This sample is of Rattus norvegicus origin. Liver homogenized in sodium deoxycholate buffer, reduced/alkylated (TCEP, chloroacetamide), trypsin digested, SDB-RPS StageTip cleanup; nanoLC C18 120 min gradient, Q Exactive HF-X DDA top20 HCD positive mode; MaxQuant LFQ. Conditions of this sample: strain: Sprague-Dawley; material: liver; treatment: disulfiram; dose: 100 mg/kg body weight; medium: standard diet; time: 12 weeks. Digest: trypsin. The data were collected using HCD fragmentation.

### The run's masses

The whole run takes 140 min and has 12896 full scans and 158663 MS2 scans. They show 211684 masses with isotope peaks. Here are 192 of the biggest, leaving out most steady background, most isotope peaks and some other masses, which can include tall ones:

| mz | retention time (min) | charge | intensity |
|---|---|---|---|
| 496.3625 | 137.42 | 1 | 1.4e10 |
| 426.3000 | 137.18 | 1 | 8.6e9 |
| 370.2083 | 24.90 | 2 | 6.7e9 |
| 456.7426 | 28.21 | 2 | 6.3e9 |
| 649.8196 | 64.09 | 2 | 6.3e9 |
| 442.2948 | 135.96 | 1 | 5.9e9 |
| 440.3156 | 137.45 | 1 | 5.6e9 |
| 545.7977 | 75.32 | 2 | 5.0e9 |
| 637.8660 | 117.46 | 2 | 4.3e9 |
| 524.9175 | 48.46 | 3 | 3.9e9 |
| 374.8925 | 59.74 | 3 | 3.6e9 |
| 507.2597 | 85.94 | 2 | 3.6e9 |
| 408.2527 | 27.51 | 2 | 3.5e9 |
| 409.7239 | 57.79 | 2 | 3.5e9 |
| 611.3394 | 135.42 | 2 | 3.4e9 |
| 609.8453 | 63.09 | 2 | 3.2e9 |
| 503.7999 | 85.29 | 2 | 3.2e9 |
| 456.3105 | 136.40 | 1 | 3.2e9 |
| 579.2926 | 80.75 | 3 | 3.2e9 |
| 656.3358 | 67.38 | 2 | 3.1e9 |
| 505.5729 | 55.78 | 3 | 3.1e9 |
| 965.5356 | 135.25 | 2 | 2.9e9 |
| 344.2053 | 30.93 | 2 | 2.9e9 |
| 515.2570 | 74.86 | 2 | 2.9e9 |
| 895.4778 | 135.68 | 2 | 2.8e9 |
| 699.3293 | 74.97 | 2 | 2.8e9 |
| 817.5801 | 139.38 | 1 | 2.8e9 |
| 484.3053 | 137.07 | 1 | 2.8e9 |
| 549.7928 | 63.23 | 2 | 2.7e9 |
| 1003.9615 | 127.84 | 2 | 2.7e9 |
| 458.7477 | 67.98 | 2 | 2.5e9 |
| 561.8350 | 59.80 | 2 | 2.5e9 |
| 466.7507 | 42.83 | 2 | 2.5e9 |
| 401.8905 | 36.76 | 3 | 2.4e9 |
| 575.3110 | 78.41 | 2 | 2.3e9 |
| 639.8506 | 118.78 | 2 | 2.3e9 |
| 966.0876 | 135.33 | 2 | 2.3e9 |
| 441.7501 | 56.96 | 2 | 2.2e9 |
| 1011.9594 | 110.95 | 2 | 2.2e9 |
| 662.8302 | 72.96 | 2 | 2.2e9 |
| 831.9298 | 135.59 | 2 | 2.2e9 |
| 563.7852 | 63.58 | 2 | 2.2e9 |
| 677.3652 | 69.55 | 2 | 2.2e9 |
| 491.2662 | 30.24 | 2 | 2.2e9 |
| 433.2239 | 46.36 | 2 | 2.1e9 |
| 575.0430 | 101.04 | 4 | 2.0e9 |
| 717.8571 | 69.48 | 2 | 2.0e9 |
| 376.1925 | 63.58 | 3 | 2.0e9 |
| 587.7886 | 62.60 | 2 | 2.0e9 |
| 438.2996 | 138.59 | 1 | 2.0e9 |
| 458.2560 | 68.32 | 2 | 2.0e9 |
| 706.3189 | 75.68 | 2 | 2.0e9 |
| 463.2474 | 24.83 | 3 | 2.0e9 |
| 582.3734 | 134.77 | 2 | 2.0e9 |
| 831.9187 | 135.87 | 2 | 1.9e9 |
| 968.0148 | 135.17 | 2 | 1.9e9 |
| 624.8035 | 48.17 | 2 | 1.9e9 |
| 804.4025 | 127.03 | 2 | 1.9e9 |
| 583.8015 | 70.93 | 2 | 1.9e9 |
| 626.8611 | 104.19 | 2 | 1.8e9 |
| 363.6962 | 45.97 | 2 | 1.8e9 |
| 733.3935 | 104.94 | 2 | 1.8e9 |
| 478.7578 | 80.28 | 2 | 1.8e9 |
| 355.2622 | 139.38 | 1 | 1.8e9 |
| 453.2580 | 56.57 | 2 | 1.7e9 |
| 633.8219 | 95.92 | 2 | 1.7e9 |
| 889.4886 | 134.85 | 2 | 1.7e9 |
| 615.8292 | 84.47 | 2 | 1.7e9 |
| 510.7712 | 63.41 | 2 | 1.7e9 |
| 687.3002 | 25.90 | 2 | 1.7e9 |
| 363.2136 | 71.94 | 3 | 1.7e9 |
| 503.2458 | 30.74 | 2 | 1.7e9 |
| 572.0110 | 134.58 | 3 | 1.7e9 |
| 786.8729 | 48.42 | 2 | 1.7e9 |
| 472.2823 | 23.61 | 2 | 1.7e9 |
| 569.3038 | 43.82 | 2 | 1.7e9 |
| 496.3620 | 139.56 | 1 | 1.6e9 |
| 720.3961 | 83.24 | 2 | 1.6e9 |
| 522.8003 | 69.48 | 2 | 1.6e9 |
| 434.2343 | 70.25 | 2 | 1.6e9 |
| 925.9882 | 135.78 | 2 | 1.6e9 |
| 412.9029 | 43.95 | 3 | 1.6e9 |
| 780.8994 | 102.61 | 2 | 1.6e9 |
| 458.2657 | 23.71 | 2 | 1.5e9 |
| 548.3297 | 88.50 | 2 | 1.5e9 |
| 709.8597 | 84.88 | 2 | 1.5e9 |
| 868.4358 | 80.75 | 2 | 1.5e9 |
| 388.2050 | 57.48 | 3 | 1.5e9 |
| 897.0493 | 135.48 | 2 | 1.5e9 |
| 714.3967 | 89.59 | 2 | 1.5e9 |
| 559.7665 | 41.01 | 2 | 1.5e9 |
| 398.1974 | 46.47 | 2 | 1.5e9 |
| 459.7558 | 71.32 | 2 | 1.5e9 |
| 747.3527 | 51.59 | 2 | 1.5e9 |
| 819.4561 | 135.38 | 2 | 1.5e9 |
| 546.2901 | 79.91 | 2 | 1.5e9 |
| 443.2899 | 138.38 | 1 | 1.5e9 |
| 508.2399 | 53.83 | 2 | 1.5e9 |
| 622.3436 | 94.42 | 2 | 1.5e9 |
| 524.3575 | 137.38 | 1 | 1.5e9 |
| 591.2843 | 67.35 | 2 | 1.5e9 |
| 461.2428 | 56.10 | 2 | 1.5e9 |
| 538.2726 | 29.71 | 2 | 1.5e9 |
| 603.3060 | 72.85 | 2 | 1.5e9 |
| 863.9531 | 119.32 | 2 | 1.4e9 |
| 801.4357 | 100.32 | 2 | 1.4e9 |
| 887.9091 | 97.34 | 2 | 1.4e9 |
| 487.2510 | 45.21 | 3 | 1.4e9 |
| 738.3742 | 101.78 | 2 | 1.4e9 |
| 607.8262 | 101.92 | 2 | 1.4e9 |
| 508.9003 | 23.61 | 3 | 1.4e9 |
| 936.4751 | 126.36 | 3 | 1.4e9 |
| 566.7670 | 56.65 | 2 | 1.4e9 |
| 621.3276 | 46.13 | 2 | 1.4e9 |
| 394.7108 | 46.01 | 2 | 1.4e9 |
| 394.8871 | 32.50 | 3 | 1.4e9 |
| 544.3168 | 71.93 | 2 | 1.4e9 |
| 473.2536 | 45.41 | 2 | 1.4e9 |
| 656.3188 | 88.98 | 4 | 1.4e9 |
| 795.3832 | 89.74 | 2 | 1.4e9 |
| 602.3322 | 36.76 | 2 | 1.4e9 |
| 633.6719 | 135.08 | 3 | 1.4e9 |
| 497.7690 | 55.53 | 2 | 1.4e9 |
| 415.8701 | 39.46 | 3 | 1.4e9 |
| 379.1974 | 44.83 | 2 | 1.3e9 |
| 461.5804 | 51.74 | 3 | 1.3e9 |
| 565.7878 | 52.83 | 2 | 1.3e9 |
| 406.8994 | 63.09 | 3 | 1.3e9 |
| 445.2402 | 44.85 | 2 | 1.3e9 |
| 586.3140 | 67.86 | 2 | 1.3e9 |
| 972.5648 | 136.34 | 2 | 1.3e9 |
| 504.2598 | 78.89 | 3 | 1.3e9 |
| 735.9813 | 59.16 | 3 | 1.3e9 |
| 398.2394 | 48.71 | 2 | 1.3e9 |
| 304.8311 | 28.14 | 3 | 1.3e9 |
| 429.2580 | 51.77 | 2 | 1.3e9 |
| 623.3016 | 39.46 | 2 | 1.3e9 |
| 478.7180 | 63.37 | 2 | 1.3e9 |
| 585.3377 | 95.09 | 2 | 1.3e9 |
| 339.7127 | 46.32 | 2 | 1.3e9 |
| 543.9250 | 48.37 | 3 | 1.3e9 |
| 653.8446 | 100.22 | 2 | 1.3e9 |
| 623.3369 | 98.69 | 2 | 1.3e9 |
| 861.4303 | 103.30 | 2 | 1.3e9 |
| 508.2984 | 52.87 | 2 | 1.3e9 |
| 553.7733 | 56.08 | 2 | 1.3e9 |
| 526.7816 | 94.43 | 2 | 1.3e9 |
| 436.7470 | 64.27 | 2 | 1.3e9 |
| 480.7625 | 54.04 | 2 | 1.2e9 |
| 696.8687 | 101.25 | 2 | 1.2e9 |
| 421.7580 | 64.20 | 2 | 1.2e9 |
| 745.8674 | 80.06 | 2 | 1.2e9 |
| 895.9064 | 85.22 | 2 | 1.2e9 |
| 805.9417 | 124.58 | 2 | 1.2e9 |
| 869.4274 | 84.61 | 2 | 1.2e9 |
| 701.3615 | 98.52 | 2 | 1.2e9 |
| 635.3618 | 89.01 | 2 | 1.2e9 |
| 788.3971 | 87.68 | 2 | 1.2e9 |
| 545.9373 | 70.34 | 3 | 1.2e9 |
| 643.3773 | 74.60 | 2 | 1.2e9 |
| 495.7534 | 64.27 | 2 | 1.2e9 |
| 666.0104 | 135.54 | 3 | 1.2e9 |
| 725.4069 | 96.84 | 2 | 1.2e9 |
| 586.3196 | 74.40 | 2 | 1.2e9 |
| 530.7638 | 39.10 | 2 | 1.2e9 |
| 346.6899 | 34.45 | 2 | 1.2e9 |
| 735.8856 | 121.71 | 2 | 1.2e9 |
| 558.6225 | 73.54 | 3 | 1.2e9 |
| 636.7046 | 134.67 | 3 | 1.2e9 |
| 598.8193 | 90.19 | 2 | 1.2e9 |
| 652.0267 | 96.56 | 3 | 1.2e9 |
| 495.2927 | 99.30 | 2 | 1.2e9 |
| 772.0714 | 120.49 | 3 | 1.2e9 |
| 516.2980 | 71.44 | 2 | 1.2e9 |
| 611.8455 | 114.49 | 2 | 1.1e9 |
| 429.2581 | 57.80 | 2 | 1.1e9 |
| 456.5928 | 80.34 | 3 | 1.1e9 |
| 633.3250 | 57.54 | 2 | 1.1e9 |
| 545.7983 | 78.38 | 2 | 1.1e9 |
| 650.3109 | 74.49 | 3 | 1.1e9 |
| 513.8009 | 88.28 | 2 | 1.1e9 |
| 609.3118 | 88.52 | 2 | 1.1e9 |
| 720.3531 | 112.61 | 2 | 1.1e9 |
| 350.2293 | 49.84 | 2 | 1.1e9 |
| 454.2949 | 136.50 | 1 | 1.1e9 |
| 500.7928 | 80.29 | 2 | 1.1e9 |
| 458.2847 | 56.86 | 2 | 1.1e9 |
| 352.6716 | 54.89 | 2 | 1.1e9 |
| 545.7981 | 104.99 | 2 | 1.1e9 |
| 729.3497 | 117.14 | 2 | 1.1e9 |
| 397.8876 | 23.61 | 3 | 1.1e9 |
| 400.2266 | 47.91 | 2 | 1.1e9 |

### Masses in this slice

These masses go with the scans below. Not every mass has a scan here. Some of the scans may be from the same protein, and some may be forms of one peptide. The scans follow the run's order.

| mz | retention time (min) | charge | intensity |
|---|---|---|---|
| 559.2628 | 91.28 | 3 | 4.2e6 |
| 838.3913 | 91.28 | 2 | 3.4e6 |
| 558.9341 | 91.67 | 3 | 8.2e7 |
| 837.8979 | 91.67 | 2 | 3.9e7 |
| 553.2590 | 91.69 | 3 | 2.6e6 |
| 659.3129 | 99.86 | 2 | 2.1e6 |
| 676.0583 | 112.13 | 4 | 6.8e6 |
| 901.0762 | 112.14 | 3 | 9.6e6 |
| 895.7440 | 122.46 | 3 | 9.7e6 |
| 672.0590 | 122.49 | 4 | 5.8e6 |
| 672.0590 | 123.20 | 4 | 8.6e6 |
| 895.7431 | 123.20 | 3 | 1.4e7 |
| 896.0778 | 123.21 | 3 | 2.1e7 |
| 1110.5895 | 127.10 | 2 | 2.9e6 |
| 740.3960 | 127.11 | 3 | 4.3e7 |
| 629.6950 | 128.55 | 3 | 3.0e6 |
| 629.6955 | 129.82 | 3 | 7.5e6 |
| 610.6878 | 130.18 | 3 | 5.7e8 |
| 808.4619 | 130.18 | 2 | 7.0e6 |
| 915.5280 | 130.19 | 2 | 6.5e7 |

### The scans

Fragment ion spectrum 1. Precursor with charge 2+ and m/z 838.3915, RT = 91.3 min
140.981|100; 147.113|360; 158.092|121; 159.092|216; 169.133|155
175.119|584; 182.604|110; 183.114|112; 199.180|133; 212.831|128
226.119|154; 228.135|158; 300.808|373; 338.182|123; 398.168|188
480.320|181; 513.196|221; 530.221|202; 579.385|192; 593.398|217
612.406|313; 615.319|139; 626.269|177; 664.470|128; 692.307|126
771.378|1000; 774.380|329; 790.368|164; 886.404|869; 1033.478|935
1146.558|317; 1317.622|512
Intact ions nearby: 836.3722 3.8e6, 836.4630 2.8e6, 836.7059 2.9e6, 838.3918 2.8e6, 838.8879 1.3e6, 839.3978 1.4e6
Suggested sequence: DDKGNLFN(+0.98)SQAFYR
Est. probability: 0.98
Source protein: Bile acid-CoA:amino acid N-acyltransferase (Baat, Q63276)
Matched peaks: y1 = 175.12, y2 = 338.18, y6 = 771.38, y7 = 886.40, y8 = 1033.48, y9 = 1146.56, y11 = 1317.62, b5 = 530.22, b7 = 790.37, y1-NH3 = 158.09, b4-H2O = 398.17, b5-NH3 = 513.20, NL internal = 228.14

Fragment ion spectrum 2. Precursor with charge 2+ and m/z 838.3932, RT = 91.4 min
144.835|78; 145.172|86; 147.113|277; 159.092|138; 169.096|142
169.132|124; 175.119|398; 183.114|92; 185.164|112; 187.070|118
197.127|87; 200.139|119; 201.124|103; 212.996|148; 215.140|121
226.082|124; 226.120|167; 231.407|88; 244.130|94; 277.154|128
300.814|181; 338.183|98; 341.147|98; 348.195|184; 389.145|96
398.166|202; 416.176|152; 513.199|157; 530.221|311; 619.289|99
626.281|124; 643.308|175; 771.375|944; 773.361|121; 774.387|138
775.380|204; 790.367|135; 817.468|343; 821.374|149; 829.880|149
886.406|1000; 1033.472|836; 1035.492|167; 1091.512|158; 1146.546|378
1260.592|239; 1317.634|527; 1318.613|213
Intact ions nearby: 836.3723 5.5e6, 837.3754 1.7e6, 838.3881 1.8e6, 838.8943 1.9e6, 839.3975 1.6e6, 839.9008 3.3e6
Same precursor as scan 1 and at about the same time. Shared peaks include that scan's b7, y1, y2, y6, y7, y8, y9 and y11.
Suggested sequence: DDKGNLFN(+0.98)SQAFYR
Est. probability: 0.98
Source protein: Bile acid-CoA:amino acid N-acyltransferase (Baat, Q63276)
Matched peaks: y1 = 175.12, y2 = 338.18, y6 = 771.38, y7 = 886.41, y8 = 1033.47, y9 = 1146.55, y10 = 1260.59, y11 = 1317.63, b4 = 416.18, b5 = 530.22, b6 = 643.31, b7 = 790.37, b3-H2O = 341.15, b4-H2O = 398.17, b5-NH3 = 513.20, b6-NH3 = 626.28, b7-NH3 = 773.36, precursor-NH3++ = 829.88, DK internal = 244.13

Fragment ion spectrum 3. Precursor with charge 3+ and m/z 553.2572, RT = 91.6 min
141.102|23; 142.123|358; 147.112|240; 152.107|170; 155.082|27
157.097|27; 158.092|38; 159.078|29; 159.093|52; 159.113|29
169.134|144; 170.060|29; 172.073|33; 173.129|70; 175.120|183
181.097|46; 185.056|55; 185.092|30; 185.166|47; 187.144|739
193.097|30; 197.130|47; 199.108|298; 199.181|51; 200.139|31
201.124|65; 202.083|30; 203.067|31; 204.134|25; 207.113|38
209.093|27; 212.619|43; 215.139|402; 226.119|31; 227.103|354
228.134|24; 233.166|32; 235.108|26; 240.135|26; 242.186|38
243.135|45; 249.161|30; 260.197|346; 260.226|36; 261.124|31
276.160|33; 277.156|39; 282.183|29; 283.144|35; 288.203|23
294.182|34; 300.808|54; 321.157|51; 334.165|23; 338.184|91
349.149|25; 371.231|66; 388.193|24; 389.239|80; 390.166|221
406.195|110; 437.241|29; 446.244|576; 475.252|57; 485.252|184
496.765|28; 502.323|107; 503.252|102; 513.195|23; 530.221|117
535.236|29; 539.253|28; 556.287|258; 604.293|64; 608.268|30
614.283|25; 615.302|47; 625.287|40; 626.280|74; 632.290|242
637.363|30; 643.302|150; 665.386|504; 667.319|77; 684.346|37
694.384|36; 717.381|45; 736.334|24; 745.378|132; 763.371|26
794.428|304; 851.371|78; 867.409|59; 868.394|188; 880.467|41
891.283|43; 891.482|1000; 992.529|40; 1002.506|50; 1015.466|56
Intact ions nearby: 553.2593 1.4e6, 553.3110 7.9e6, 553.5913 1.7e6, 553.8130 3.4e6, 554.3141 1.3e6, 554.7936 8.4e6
Against scan 1, the neutral mass is about 18.02 Da lighter. Recurring here: scan 1's b5, y1 and y2. Moved by the same mass: that scan's y7 to 868.39, y8 to 1015.47.
Suggested sequence: DDKGNLFN(-17.03)SQAFYR
Est. probability: 0.55
Runners-up: DDKGNLFNSQ(-17.03)AFYR, 0.20; none of these, 0.25
Source protein: Bile acid-CoA:amino acid N-acyltransferase (Baat, Q63276), if the peptide is right
Matched peaks under the best match: y1 = 175.12, y2 = 338.18, y3 = 485.25, y4 = 556.29, y5 = 684.35, y7 = 868.39, y8 = 1015.47, b5 = 530.22, b6 = 643.30, y1-NH3 = 158.09, y2-NH3 = 321.16, y4-NH3 = 539.25, y5-NH3 = 667.32, y5-NH3++ = 334.17, y7-NH3 = 851.37, b5-NH3 = 513.20, b6-H2O = 625.29, b6-NH3 = 626.28, a2 = 203.07

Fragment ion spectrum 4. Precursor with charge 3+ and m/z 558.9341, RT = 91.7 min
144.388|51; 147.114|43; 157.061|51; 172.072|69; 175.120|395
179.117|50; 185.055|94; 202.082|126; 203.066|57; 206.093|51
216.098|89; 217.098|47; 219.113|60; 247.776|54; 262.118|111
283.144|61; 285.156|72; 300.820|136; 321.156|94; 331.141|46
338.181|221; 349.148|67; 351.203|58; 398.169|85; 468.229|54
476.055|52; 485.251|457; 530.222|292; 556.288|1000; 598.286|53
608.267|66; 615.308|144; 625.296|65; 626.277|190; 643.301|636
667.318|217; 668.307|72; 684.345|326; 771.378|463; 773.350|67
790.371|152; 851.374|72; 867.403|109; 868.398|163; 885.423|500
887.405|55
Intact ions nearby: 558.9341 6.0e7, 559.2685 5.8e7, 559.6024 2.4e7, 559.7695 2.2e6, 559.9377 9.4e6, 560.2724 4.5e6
Relative to scan 1, this peptide measures about 0.99 Da lighter. The peaks in common include scan 1's b5, b7, y1, y2 and y6. Moved by the same mass: that scan's y7 to 885.42.
Suggested sequence: DDKGNLFNSQAFYR
Est. probability: 0.99
Source protein: Bile acid-CoA:amino acid N-acyltransferase (Baat, Q63276)
Matched peaks: y1 = 175.12, y2 = 338.18, y3 = 485.25, y4 = 556.29, y5 = 684.35, y6 = 771.38, y7 = 885.42, b5 = 530.22, b6 = 643.30, b7 = 790.37, y2-NH3 = 321.16, y3-NH3 = 468.23, y5-NH3 = 667.32, y7-H2O = 867.40, y7-NH3 = 868.40, b4-H2O = 398.17, b6-H2O = 625.30, b6-NH3 = 626.28, b7-NH3 = 773.35, a2 = 203.07, a6 = 615.31, GN internal = 172.07, NS internal = 202.08, SQ internal = 216.10, AF internal = 219.11, FN internal = 262.12, GNL internal = 285.16, FNS-H2O internal = 331.14, FNS internal = 349.15

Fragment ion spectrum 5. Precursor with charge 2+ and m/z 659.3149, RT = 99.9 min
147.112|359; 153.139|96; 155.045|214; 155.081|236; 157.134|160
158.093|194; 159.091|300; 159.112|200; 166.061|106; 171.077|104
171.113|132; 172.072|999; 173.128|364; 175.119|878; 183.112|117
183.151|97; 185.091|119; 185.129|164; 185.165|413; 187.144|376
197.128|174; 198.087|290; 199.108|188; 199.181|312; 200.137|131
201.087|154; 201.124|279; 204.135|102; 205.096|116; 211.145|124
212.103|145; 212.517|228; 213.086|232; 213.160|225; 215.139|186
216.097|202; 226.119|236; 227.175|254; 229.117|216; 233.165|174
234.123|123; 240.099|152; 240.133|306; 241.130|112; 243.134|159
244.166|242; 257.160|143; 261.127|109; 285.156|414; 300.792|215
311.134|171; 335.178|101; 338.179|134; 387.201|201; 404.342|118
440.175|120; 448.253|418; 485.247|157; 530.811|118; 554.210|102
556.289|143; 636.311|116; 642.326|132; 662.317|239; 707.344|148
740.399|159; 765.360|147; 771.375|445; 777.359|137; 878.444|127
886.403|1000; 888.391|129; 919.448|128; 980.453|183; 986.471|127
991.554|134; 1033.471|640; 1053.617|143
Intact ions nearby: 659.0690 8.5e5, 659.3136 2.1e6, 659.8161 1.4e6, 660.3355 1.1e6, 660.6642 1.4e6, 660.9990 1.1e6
Against scan 1, this peptide measures about 358.15 Da lighter. The peaks in common include that scan's y1, y2, y6, y7 and y8. Moved by the same mass: that scan's b5 to 172.07 (b2 here).
Suggested sequence: GNLFN(+0.98)SQAFYR
Est. probability: 0.99
Source protein: Bile acid-CoA:amino acid N-acyltransferase (Baat, Q63276)
Matched peaks: y1 = 175.12, y2 = 338.18, y3 = 485.25, y4 = 556.29, y6 = 771.38, y7 = 886.40, y8 = 1033.47, b2 = 172.07, b3 = 285.16, b9 = 980.45, y1-NH3 = 158.09, b2-NH3 = 155.05, a3 = 257.16

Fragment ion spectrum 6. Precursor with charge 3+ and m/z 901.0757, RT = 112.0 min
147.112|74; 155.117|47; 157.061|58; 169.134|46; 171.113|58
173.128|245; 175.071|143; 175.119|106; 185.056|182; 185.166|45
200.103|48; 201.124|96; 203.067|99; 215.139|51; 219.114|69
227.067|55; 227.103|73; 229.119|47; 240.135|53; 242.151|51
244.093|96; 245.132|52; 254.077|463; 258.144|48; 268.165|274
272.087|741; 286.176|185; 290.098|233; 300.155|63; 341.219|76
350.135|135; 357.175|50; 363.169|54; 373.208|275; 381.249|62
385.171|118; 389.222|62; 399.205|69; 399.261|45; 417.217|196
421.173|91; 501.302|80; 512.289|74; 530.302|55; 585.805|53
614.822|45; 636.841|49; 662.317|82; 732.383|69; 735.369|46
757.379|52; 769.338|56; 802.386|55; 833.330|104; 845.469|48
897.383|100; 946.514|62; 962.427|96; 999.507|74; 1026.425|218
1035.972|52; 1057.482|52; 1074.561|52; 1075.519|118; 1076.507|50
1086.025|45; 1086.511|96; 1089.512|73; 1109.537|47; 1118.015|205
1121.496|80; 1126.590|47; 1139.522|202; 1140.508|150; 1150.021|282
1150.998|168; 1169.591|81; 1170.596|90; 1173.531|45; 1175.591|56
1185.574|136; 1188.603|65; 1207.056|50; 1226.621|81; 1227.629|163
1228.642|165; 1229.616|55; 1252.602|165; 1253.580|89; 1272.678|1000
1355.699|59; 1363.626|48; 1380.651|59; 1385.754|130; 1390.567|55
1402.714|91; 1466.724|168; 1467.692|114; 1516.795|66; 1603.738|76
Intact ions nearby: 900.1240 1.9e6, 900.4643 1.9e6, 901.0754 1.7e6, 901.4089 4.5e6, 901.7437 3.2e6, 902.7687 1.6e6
Suggested sequence: DSSLGGDYM(+15.99)GVHPMGLFWSM(+15.99)KPEK
Est. probability: 0.85
Runners-up: none of these, 0.15
Source protein: Bile acid-CoA:amino acid N-acyltransferase (Baat, Q63276)
Matched peaks: y1 = 147.11, y3 = 373.21, y4 = 501.30, y6 = 735.37, y12 = 1466.72, y13++ = 802.39, y20++ = 1150.02, b2 = 203.07, b3 = 290.10, y2-H2O = 258.14, y4-H2O++ = 242.15, y12-CH4SO = 1402.71, y20-CH4SO++ = 1118.02, b2-H2O = 185.06, b3-H2O = 272.09, b4-H2O = 385.17, a2 = 175.07, SM(+15.99)K internal = 363.17, PMGL internal = 399.21

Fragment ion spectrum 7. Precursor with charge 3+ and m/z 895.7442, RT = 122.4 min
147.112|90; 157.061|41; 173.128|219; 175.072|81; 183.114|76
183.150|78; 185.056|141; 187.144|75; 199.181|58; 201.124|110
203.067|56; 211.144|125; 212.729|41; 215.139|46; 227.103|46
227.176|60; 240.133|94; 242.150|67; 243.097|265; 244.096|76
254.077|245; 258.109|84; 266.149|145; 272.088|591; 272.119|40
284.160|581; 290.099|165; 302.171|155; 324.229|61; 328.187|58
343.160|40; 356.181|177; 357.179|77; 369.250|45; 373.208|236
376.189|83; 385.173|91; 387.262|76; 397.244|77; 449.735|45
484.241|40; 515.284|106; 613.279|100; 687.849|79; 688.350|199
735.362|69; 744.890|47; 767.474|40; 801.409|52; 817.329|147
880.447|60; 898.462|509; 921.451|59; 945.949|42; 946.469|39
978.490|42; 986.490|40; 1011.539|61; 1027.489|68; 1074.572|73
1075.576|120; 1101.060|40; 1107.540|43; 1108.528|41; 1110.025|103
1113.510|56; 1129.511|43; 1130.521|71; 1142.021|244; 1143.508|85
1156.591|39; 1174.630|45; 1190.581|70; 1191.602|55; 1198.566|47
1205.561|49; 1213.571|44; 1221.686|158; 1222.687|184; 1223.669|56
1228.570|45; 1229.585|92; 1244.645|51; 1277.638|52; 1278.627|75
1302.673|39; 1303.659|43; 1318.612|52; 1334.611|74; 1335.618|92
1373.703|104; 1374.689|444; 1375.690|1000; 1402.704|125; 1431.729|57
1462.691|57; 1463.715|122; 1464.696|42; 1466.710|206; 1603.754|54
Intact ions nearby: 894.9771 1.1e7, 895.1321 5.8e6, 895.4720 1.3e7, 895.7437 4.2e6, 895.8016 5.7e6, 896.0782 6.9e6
Against scan 6, the neutral mass is about 15.99 Da lighter. Recurring here: scan 6's b2, b3, y1, y3, y6 and y12. Moved by the same mass, divided by the ion's charge: scan 6's y20++ to 1142.02.
Suggested sequence: DSSLGGDYMGVHPMGLFWSM(+15.99)KPEK
Est. probability: 0.99
Source protein: Bile acid-CoA:amino acid N-acyltransferase (Baat, Q63276)
Matched peaks: y1 = 147.11, y3 = 373.21, y6 = 735.36, y7 = 921.45, y12 = 1466.71, y13 = 1603.75, y15++ = 880.45, y16++ = 945.95, y17++ = 1027.49, y19++ = 1113.51, y20++ = 1142.02, y21++ = 1198.57, b2 = 203.07, b3 = 290.10, y3-NH3 = 356.18, y4-H2O++ = 242.15, y10-CH4SO = 1174.63, y20-CH4SO++ = 1110.03, b2-H2O = 185.06, b3-H2O = 272.09, b4-H2O = 385.17, a2 = 175.07, LGGD internal = 343.16

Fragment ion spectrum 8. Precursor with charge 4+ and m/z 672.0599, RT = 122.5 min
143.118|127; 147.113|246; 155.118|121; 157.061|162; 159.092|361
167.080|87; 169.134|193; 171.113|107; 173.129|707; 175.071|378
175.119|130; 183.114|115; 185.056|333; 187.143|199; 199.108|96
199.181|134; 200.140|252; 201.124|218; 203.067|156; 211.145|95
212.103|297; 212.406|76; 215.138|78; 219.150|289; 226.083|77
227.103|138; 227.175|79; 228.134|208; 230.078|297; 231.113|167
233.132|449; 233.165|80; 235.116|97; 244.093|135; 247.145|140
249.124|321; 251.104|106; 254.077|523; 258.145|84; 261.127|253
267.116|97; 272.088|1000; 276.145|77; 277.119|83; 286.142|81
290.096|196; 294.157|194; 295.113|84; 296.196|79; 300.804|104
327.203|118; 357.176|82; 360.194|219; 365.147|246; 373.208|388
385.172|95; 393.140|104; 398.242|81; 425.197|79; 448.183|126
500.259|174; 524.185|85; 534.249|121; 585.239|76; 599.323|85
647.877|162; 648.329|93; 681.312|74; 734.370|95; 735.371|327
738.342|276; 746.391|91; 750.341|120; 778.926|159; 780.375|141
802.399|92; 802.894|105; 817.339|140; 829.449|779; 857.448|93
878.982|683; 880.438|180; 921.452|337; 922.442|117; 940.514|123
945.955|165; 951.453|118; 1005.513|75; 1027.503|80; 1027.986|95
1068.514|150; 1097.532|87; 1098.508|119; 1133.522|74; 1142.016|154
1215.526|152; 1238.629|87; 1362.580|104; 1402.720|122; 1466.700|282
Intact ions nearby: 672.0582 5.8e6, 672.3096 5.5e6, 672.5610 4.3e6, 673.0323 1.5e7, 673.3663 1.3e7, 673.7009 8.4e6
The same neutral mass as scan 7, in a different charge state and at about the same time. Shared peaks include scan 7's y3, y6, y7, y12, y15++, y16++, y17++ and y20++.
Suggested sequence: DSSLGGDYMGVHPMGLFWSM(+15.99)KPEK
Est. probability: 0.99
Source protein: Bile acid-CoA:amino acid N-acyltransferase (Baat, Q63276)
Matched peaks: y1 = 147.11, y3 = 373.21, y5 = 648.33, y6 = 735.37, y7 = 921.45, y8 = 1068.51, y10 = 1238.63, y12 = 1466.70, y13++ = 802.40, y15++ = 880.44, y16++ = 945.96, y17++ = 1027.50, y20++ = 1142.02, b2 = 203.07, b3 = 290.10, y2-H2O = 258.15, y7-CH4SO = 857.45, y12-CH4SO = 1402.72, y20-NH3++ = 1133.52, b2-H2O = 185.06, b3-H2O = 272.09, b4-H2O = 385.17, a2 = 175.07, GGD internal = 230.08, GVH internal = 294.16, GGDY internal = 393.14, MGVH internal = 425.20, imm. W = 159.09, y13++ isotope = 802.89
Probably mixed in: NIVAVGAGFC(+57.02)DGLGFGDNTK (3+, m/z 671.32): b2 = 228.13, b3 = 327.20, b4 = 398.24, y5 = 534.25, y7 = 738.34

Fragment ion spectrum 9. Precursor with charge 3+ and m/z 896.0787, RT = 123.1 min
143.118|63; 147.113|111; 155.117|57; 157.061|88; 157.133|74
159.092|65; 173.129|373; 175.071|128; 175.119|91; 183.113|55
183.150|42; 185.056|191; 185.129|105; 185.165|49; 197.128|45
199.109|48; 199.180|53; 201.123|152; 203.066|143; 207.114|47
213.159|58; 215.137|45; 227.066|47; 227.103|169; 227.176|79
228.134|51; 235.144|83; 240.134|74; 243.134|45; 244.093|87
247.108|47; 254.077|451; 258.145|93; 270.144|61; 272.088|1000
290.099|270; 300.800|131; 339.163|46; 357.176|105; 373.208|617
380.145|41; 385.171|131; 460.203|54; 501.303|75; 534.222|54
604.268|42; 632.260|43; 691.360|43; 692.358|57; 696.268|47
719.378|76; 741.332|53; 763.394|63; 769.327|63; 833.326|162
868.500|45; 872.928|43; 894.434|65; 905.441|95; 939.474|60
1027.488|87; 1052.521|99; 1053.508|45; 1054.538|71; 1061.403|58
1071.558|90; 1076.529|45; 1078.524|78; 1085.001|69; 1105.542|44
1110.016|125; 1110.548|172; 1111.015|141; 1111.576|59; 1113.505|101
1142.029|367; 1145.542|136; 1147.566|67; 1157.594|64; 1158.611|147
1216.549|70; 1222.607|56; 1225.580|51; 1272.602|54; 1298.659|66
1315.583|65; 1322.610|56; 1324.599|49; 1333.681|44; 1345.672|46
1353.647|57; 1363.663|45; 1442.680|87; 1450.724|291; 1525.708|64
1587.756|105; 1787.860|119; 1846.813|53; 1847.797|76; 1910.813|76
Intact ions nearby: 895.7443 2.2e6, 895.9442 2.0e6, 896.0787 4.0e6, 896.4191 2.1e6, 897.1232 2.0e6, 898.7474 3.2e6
Suggested sequence: DSSLGGDYM(+15.99)GVHPMGLFWSMKPEK isolated at M+1
Est. probability: 0.98
Source protein: Bile acid-CoA:amino acid N-acyltransferase (Baat, Q63276)
Matched peaks: y1 = 147.11, y3 = 373.21, y4 = 501.30, y6 = 719.38, y8 = 1052.52, y12 = 1450.72, y17++ = 1027.49, y18++ = 1085.00, y19++ = 1113.51, y20++ = 1142.03, b2 = 203.07, b3 = 290.10, b5 = 460.20, b7 = 632.26, y2-H2O = 258.15, y20-CH4SO++ = 1110.02, b2-H2O = 185.06, b3-H2O = 272.09, b4-H2O = 385.17, a2 = 175.07, SL-CO internal = 173.13, SL-H2O internal = 183.11, PE-CO internal = 199.11, SL internal = 201.12, PE internal = 227.10, LGG internal = 228.13, imm. W = 159.09

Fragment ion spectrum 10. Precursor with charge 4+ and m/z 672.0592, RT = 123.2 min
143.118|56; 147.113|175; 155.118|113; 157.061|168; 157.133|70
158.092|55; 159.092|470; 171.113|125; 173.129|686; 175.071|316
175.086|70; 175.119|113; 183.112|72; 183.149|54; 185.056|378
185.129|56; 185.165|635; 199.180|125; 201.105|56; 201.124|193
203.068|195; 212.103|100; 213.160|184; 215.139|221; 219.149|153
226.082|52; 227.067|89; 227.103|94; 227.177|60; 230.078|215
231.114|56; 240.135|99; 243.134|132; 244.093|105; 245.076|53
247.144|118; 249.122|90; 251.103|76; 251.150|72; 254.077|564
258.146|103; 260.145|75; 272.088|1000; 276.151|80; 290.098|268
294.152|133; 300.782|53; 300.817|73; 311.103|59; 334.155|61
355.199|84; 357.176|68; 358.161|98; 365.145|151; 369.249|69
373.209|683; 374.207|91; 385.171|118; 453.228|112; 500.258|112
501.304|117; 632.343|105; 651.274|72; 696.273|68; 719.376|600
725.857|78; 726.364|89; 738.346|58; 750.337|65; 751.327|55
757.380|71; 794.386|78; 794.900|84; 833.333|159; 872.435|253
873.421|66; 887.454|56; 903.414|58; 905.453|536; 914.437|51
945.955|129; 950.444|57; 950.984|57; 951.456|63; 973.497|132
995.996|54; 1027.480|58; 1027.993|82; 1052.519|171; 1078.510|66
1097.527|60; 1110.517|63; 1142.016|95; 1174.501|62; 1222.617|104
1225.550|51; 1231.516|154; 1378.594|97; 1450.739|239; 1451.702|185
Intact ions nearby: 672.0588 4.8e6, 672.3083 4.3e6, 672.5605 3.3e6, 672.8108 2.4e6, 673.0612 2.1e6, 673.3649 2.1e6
Same precursor as scan 8. A modification may sit on another residue here, which would move the fragments between the two sites. Shared peaks include scan 8's b2, b3, y1, y3, y16++, y17++ and y20++.
Suggested sequence: DSSLGGDYM(+15.99)GVHPMGLFWSMKPEK
Est. probability: 0.99
Source protein: Bile acid-CoA:amino acid N-acyltransferase (Baat, Q63276)
Matched peaks: y1 = 147.11, y2 = 276.15, y3 = 373.21, y4 = 501.30, y5 = 632.34, y6 = 719.38, y7 = 905.45, y7++ = 453.23, y8 = 1052.52, y10 = 1222.62, y12 = 1450.74, y12++ = 725.86, y13++ = 794.39, y15++ = 872.44, y16++ = 945.96, y17++ = 1027.48, y20++ = 1142.02, b2 = 203.07, b3 = 290.10, y2-H2O = 258.15, y3-H2O = 355.20, y7-H2O = 887.45, b2-H2O = 185.06, b3-H2O = 272.09, b4-H2O = 385.17, a2 = 175.07, LG-CO internal = 143.12, LG internal = 171.11, SL-CO internal = 173.13, SL-H2O internal = 183.11, SL internal = 201.12, PE internal = 227.10, GGD internal = 230.08, YM(+15.99) internal = 311.10, FW internal = 334.16, imm. W = 159.09, y12++ isotope = 726.36

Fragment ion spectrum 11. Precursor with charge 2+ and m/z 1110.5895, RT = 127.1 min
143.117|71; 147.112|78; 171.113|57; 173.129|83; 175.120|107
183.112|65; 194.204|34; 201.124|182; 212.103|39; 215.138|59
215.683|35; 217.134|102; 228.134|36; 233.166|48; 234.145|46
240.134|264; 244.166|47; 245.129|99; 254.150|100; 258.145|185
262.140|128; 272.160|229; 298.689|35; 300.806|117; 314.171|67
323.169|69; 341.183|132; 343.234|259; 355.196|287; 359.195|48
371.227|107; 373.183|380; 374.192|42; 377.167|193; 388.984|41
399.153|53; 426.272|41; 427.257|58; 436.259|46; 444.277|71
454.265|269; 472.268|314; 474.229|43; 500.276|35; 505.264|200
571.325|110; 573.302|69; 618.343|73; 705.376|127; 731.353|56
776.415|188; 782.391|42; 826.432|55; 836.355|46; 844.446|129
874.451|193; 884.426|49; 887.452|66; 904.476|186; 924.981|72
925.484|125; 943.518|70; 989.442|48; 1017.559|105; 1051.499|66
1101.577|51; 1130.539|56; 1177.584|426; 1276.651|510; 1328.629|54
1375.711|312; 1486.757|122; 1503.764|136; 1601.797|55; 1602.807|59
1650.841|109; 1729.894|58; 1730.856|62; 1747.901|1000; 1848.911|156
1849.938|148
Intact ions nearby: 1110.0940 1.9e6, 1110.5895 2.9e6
Suggested sequence: VTGLTPFQVVC(+57.02)LQASLKDDK isolated at M+1
Est. probability: 0.99
Source protein: Bile acid-CoA:amino acid N-acyltransferase (Baat, Q63276)
Matched peaks: y1 = 147.11, y2 = 262.14, y3 = 377.17, y4 = 505.26, y5 = 618.34, y6 = 705.38, y7 = 776.42, y8 = 904.48, y9 = 1017.56, y10 = 1177.58, y11 = 1276.65, y12 = 1375.71, y13 = 1503.76, y14 = 1650.84, y15 = 1747.90, y15++ = 874.45, y16++ = 924.98, b2 = 201.12, b3 = 258.15, b4 = 371.23, b5 = 472.27, b8 = 844.45, b9 = 943.52, y8-NH3 = 887.45, y13-NH3 = 1486.76, y15-H2O = 1729.89, y15-NH3 = 1730.86, b2-H2O = 183.11, b3-H2O = 240.13, b5-H2O = 454.27, b8-H2O = 826.43, a2 = 173.13, a4 = 343.23, a5 = 444.28, precursor-NH3++ = 1101.58, GL-CO internal = 143.12, GL internal = 171.11, LT internal = 215.14, PF-CO internal = 217.13, QV internal = 228.13, PF internal = 245.13, TGL-H2O internal = 254.15, TGL internal = 272.16, PFQ internal = 373.18, PFQVV internal = 571.33, PFQVVC(+57.02) internal = 731.35, y16++ isotope = 925.48

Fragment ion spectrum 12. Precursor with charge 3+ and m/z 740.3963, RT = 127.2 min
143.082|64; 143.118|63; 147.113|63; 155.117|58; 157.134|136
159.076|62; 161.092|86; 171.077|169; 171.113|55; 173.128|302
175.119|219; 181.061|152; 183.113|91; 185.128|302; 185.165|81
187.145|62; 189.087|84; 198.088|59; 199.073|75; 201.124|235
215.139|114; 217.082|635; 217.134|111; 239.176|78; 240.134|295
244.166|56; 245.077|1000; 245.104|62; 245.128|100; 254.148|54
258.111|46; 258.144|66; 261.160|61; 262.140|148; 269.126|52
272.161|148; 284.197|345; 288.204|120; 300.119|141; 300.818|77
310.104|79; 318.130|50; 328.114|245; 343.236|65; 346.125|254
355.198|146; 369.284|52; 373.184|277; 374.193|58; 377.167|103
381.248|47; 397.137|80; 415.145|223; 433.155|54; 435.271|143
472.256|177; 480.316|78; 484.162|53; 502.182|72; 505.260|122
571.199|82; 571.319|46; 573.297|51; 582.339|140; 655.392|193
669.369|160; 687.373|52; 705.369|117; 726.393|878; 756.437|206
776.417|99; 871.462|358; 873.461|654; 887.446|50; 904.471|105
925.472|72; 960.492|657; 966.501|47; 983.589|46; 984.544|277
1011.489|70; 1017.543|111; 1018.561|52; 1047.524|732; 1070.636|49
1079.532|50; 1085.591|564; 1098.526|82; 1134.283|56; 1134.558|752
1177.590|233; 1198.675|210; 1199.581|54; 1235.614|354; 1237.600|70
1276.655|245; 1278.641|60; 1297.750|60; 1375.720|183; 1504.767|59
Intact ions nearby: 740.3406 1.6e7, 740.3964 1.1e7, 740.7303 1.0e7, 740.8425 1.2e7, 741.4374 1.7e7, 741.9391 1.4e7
Suggested sequence: VTGLTPFQVVC(+57.02)LQASLKDDK
Est. probability: 0.99
Source protein: Bile acid-CoA:amino acid N-acyltransferase (Baat, Q63276)
Matched peaks: y1 = 147.11, y2 = 262.14, y3 = 377.17, y3++ = 189.09, y4 = 505.26, y6 = 705.37, y7 = 776.42, y8 = 904.47, y10 = 1177.59, y11 = 1276.66, y12 = 1375.72, b2 = 201.12, b3 = 258.14, y6-H2O = 687.37, y8-NH3 = 887.45, b2-H2O = 183.11, b3-H2O = 240.13, a2 = 173.13
Probably mixed in: DETSSSFGSFFLR (2+, m/z 740.34): y1 = 175.12, b2 = 245.08, y2 = 288.20, b3 = 346.13, b4 = 433.16, y3 = 435.27, y4 = 582.34, y5 = 669.37, y6 = 726.39, y7 = 873.46, y8 = 960.49, y9 = 1047.52, y10 = 1134.56

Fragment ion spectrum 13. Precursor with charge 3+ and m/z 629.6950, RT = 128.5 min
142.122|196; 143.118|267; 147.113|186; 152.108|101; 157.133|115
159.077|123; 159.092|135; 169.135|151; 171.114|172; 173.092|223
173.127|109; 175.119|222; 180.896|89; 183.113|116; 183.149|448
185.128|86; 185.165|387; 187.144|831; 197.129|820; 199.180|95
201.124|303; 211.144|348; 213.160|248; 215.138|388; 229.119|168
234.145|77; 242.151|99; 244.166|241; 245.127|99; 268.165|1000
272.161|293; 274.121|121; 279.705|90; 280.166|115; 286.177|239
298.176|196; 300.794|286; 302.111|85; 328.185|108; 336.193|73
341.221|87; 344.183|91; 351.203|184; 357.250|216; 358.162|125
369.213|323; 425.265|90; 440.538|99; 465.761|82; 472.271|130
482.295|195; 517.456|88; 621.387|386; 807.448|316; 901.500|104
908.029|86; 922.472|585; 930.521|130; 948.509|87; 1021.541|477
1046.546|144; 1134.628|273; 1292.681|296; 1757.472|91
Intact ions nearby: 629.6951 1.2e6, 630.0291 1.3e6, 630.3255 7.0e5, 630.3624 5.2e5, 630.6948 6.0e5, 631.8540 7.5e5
Suggested sequence: LTAVPLSALVDE(+57.02)PVHIR
Est. probability: 0.75
Runners-up: none of these, 0.25
Source protein: Bile acid-CoA:amino acid N-acyltransferase (Baat, Q63276), if the peptide is right
Matched peaks: y1 = 175.12, y3 = 425.27, y5 = 621.39, y6 = 807.45, y7 = 922.47, y8 = 1021.54, y9 = 1134.63, y11 = 1292.68, b2 = 215.14, b3 = 286.18, b5 = 482.30, b2-H2O = 197.13, b3-H2O = 268.17, a2 = 187.14, AV-CO internal = 143.12, AL-CO internal = 157.13, SA internal = 159.08, AV internal = 171.11, TA internal = 173.09, LS-CO internal = 173.13, LS-H2O internal = 183.11, PL-CO internal = 183.15, AL internal = 185.13, LV-CO internal = 185.17, LS internal = 201.12, PL internal = 211.14, LV internal = 213.16, TAV internal = 272.16, PLS-H2O internal = 280.17, PLS internal = 298.18, LVD internal = 328.19, TAVP internal = 369.21

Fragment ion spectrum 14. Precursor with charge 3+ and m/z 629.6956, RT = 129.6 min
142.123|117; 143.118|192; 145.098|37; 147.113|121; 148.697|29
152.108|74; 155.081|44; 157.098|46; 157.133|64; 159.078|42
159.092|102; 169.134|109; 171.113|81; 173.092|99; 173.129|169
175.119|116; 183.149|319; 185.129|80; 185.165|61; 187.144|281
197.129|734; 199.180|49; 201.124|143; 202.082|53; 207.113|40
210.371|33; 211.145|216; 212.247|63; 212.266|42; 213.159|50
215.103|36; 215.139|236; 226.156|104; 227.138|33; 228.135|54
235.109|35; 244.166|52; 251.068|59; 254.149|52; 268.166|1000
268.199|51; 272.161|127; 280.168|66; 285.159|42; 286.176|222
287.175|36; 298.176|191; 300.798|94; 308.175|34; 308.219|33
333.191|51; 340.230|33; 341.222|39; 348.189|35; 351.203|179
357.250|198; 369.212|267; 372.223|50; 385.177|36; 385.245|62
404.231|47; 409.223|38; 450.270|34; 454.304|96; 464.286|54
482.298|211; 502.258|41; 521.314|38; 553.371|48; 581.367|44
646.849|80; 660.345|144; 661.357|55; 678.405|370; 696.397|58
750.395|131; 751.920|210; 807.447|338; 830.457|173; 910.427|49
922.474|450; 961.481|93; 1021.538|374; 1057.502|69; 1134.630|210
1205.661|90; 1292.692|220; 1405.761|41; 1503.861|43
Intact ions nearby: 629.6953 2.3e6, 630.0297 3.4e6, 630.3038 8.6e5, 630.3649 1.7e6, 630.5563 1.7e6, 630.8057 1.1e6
Suggested sequence: LTAVPLSALVDEPVH(+57.02)IR
Est. probability: 0.70
Runners-up: none of these, 0.30
Source protein: Bile acid-CoA:amino acid N-acyltransferase (Baat, Q63276), if the peptide is right
Matched peaks: y1 = 175.12, y5 = 678.41, y6 = 807.45, y6++ = 404.23, y7 = 922.47, y8 = 1021.54, y9 = 1134.63, y10 = 1205.66, y11 = 1292.69, y11++ = 646.85, y13++ = 751.92, b2 = 215.14, b3 = 286.18, b4 = 385.25, b5 = 482.30, b2-H2O = 197.13, b3-H2O = 268.17, b5-H2O = 464.29, a2 = 187.14, a4 = 357.25, a5 = 454.30, AV-CO internal = 143.12, TA-CO internal = 145.10, TA-H2O internal = 155.08, AL-CO internal = 157.13, SA internal = 159.08, AV internal = 171.11, TA internal = 173.09, LS-CO internal = 173.13, PL-CO internal = 183.15, AL internal = 185.13, LV-CO internal = 185.17, LS internal = 201.12, PL internal = 211.15, LV internal = 213.16, VD internal = 215.10, TAV-H2O internal = 254.15, TAV internal = 272.16, PLS-H2O internal = 280.17, PLS internal = 298.18, TAVP internal = 369.21, PLSALV internal = 581.37

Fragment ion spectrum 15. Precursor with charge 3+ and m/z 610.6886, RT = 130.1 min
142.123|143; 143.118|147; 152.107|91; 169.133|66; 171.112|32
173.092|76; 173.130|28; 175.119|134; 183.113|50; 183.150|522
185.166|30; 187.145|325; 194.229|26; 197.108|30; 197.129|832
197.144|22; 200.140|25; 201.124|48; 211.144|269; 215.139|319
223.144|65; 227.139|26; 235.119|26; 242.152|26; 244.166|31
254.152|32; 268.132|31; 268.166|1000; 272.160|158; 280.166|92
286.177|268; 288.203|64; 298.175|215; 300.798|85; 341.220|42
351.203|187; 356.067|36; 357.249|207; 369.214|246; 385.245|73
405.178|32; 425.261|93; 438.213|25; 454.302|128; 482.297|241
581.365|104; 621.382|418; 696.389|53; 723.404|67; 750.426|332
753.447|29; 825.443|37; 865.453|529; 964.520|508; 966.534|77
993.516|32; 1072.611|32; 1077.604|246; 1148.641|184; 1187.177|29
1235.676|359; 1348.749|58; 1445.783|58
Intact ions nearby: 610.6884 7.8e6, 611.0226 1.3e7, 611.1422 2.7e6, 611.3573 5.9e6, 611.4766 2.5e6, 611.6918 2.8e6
Suggested sequence: LTAVPLSALVDEPVHIR
Est. probability: 0.99
Source protein: Bile acid-CoA:amino acid N-acyltransferase (Baat, Q63276)
Matched peaks: y1 = 175.12, y2 = 288.20, y3 = 425.26, y5 = 621.38, y6 = 750.43, y7 = 865.45, y8 = 964.52, y9 = 1077.60, y10 = 1148.64, y11 = 1235.68, y12 = 1348.75, y13++ = 723.40, b2 = 215.14, b3 = 286.18, b4 = 385.25, b5 = 482.30, b8 = 753.45, y4-NH3++ = 254.15, b2-H2O = 197.13, b3-H2O = 268.17, a2 = 187.15, a4 = 357.25, a5 = 454.30, AV-CO internal = 143.12, AV internal = 171.11, TA internal = 173.09, LS-CO internal = 173.13, LS-H2O internal = 183.11, PL-CO internal = 183.15, LS internal = 201.12, PL internal = 211.14, TAV internal = 272.16, PLS-H2O internal = 280.17, PLS internal = 298.18, TAVP internal = 369.21, PLSALV internal = 581.37

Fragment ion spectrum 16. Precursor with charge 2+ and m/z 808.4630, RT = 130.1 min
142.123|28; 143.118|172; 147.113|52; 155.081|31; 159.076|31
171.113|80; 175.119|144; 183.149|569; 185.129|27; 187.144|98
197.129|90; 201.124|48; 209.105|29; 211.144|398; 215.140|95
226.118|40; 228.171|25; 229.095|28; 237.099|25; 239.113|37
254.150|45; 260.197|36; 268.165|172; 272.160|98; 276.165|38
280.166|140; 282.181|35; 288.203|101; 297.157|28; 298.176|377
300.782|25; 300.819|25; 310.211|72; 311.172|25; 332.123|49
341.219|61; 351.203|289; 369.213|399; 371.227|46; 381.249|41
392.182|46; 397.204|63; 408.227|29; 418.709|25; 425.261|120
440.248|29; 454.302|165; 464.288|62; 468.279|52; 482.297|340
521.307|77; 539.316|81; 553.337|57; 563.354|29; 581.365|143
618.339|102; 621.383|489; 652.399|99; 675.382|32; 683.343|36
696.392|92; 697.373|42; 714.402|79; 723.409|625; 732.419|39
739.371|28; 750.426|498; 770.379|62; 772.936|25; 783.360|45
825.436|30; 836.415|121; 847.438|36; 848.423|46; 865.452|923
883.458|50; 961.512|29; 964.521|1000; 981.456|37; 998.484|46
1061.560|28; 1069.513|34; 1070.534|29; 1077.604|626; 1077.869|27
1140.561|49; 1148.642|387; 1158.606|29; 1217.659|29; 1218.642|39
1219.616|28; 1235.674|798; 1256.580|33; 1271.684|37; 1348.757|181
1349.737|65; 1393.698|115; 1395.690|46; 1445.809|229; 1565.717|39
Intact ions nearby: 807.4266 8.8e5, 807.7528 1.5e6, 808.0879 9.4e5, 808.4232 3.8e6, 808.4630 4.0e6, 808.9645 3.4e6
Against scan 15, the neutral mass is about 214.13 Da lighter. The two peak together, so the shorter may have broken off the longer in the ion source. Recurring here: scan 15's y6, y7, y8, y9, y10, y11, y12 and y13++. Shifted by that mass: scan 15's b4 to 171.11 (b2 here), b5 to 268.17 (b3 here), b8 to 539.32 (b6 here).
Suggested sequence: AVPLSALVDEPVHIR
Est. probability: 0.99
Source protein: Bile acid-CoA:amino acid N-acyltransferase (Baat, Q63276)
Matched peaks: y1 = 175.12, y2 = 288.20, y3 = 425.26, y5 = 621.38, y6 = 750.43, y7 = 865.45, y8 = 964.52, y9 = 1077.60, y10 = 1148.64, y11 = 1235.67, y11++ = 618.34, y12 = 1348.76, y13 = 1445.81, y13++ = 723.41, y14++ = 772.94, b2 = 171.11, b3 = 268.17, b4 = 381.25, b5 = 468.28, b6 = 539.32, b7 = 652.40, y6-H2O = 732.42, y7-H2O = 847.44, y7-NH3 = 848.42, y11-H2O = 1217.66, y11-NH3 = 1218.64, y13-H2O++ = 714.40, b6-H2O = 521.31, a2 = 143.12, SA internal = 159.08, PL-CO internal = 183.15, AL internal = 185.13, VP internal = 197.13, LS internal = 201.12, PL internal = 211.14, LSA-H2O internal = 254.15, LSA internal = 272.16, PLS-H2O internal = 280.17, PLS internal = 298.18, VPL internal = 310.21, PLSA internal = 369.21, SALV internal = 371.23, PLSAL internal = 482.30, PLSALV internal = 581.37

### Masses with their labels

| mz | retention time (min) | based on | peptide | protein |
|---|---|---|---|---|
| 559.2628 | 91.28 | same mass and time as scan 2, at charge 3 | DDKGNLFN(+0.98)SQAFYR | Baat |
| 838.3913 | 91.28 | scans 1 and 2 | DDKGNLFN(+0.98)SQAFYR | Baat |
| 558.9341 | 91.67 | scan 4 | DDKGNLFNSQAFYR | Baat |
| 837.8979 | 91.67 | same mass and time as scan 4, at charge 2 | DDKGNLFNSQAFYR | Baat |
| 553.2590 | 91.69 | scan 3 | DDKGNLFN(-17.03)SQAFYR (uncertain) | Baat, if the peptide is right |
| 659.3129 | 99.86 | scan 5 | GNLFN(+0.98)SQAFYR | Baat |
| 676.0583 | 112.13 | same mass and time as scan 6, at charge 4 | DSSLGGDYM(+15.99)GVHPMGLFWSM(+15.99)KPEK | Baat |
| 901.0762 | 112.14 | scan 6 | DSSLGGDYM(+15.99)GVHPMGLFWSM(+15.99)KPEK | Baat |
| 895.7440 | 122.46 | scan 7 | DSSLGGDYMGVHPMGLFWSM(+15.99)KPEK | Baat |
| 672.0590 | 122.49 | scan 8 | DSSLGGDYMGVHPMGLFWSM(+15.99)KPEK | Baat |
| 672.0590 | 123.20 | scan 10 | DSSLGGDYM(+15.99)GVHPMGLFWSMKPEK | Baat |
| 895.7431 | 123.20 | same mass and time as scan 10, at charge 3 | DSSLGGDYM(+15.99)GVHPMGLFWSMKPEK | Baat |
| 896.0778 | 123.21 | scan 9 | DSSLGGDYM(+15.99)GVHPMGLFWSMKPEK isolated at M+1 | Baat |
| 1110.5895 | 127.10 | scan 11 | VTGLTPFQVVC(+57.02)LQASLKDDK isolated at M+1 | Baat |
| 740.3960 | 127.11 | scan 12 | VTGLTPFQVVC(+57.02)LQASLKDDK | Baat |
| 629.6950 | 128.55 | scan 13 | LTAVPLSALVDE(+57.02)PVHIR (uncertain) | Baat, if the peptide is right |
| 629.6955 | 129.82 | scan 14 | LTAVPLSALVDEPVH(+57.02)IR (uncertain) | Baat, if the peptide is right |
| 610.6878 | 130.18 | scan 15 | LTAVPLSALVDEPVHIR | Baat |
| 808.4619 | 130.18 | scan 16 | AVPLSALVDEPVHIR | Baat |
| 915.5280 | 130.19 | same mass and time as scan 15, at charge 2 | LTAVPLSALVDEPVHIR | Baat |

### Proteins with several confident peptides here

- Scans 1, 2, 4, 5, 6, 7, 8, 9, 10, 11, 12, 15 and 16: 6 peptides of Bile acid-CoA:amino acid N-acyltransferase (Baat, Q63276). These scans cover residues 4-51 and 63-86 of its 420 residues. Scans 3, 13 and 14 may belong here too.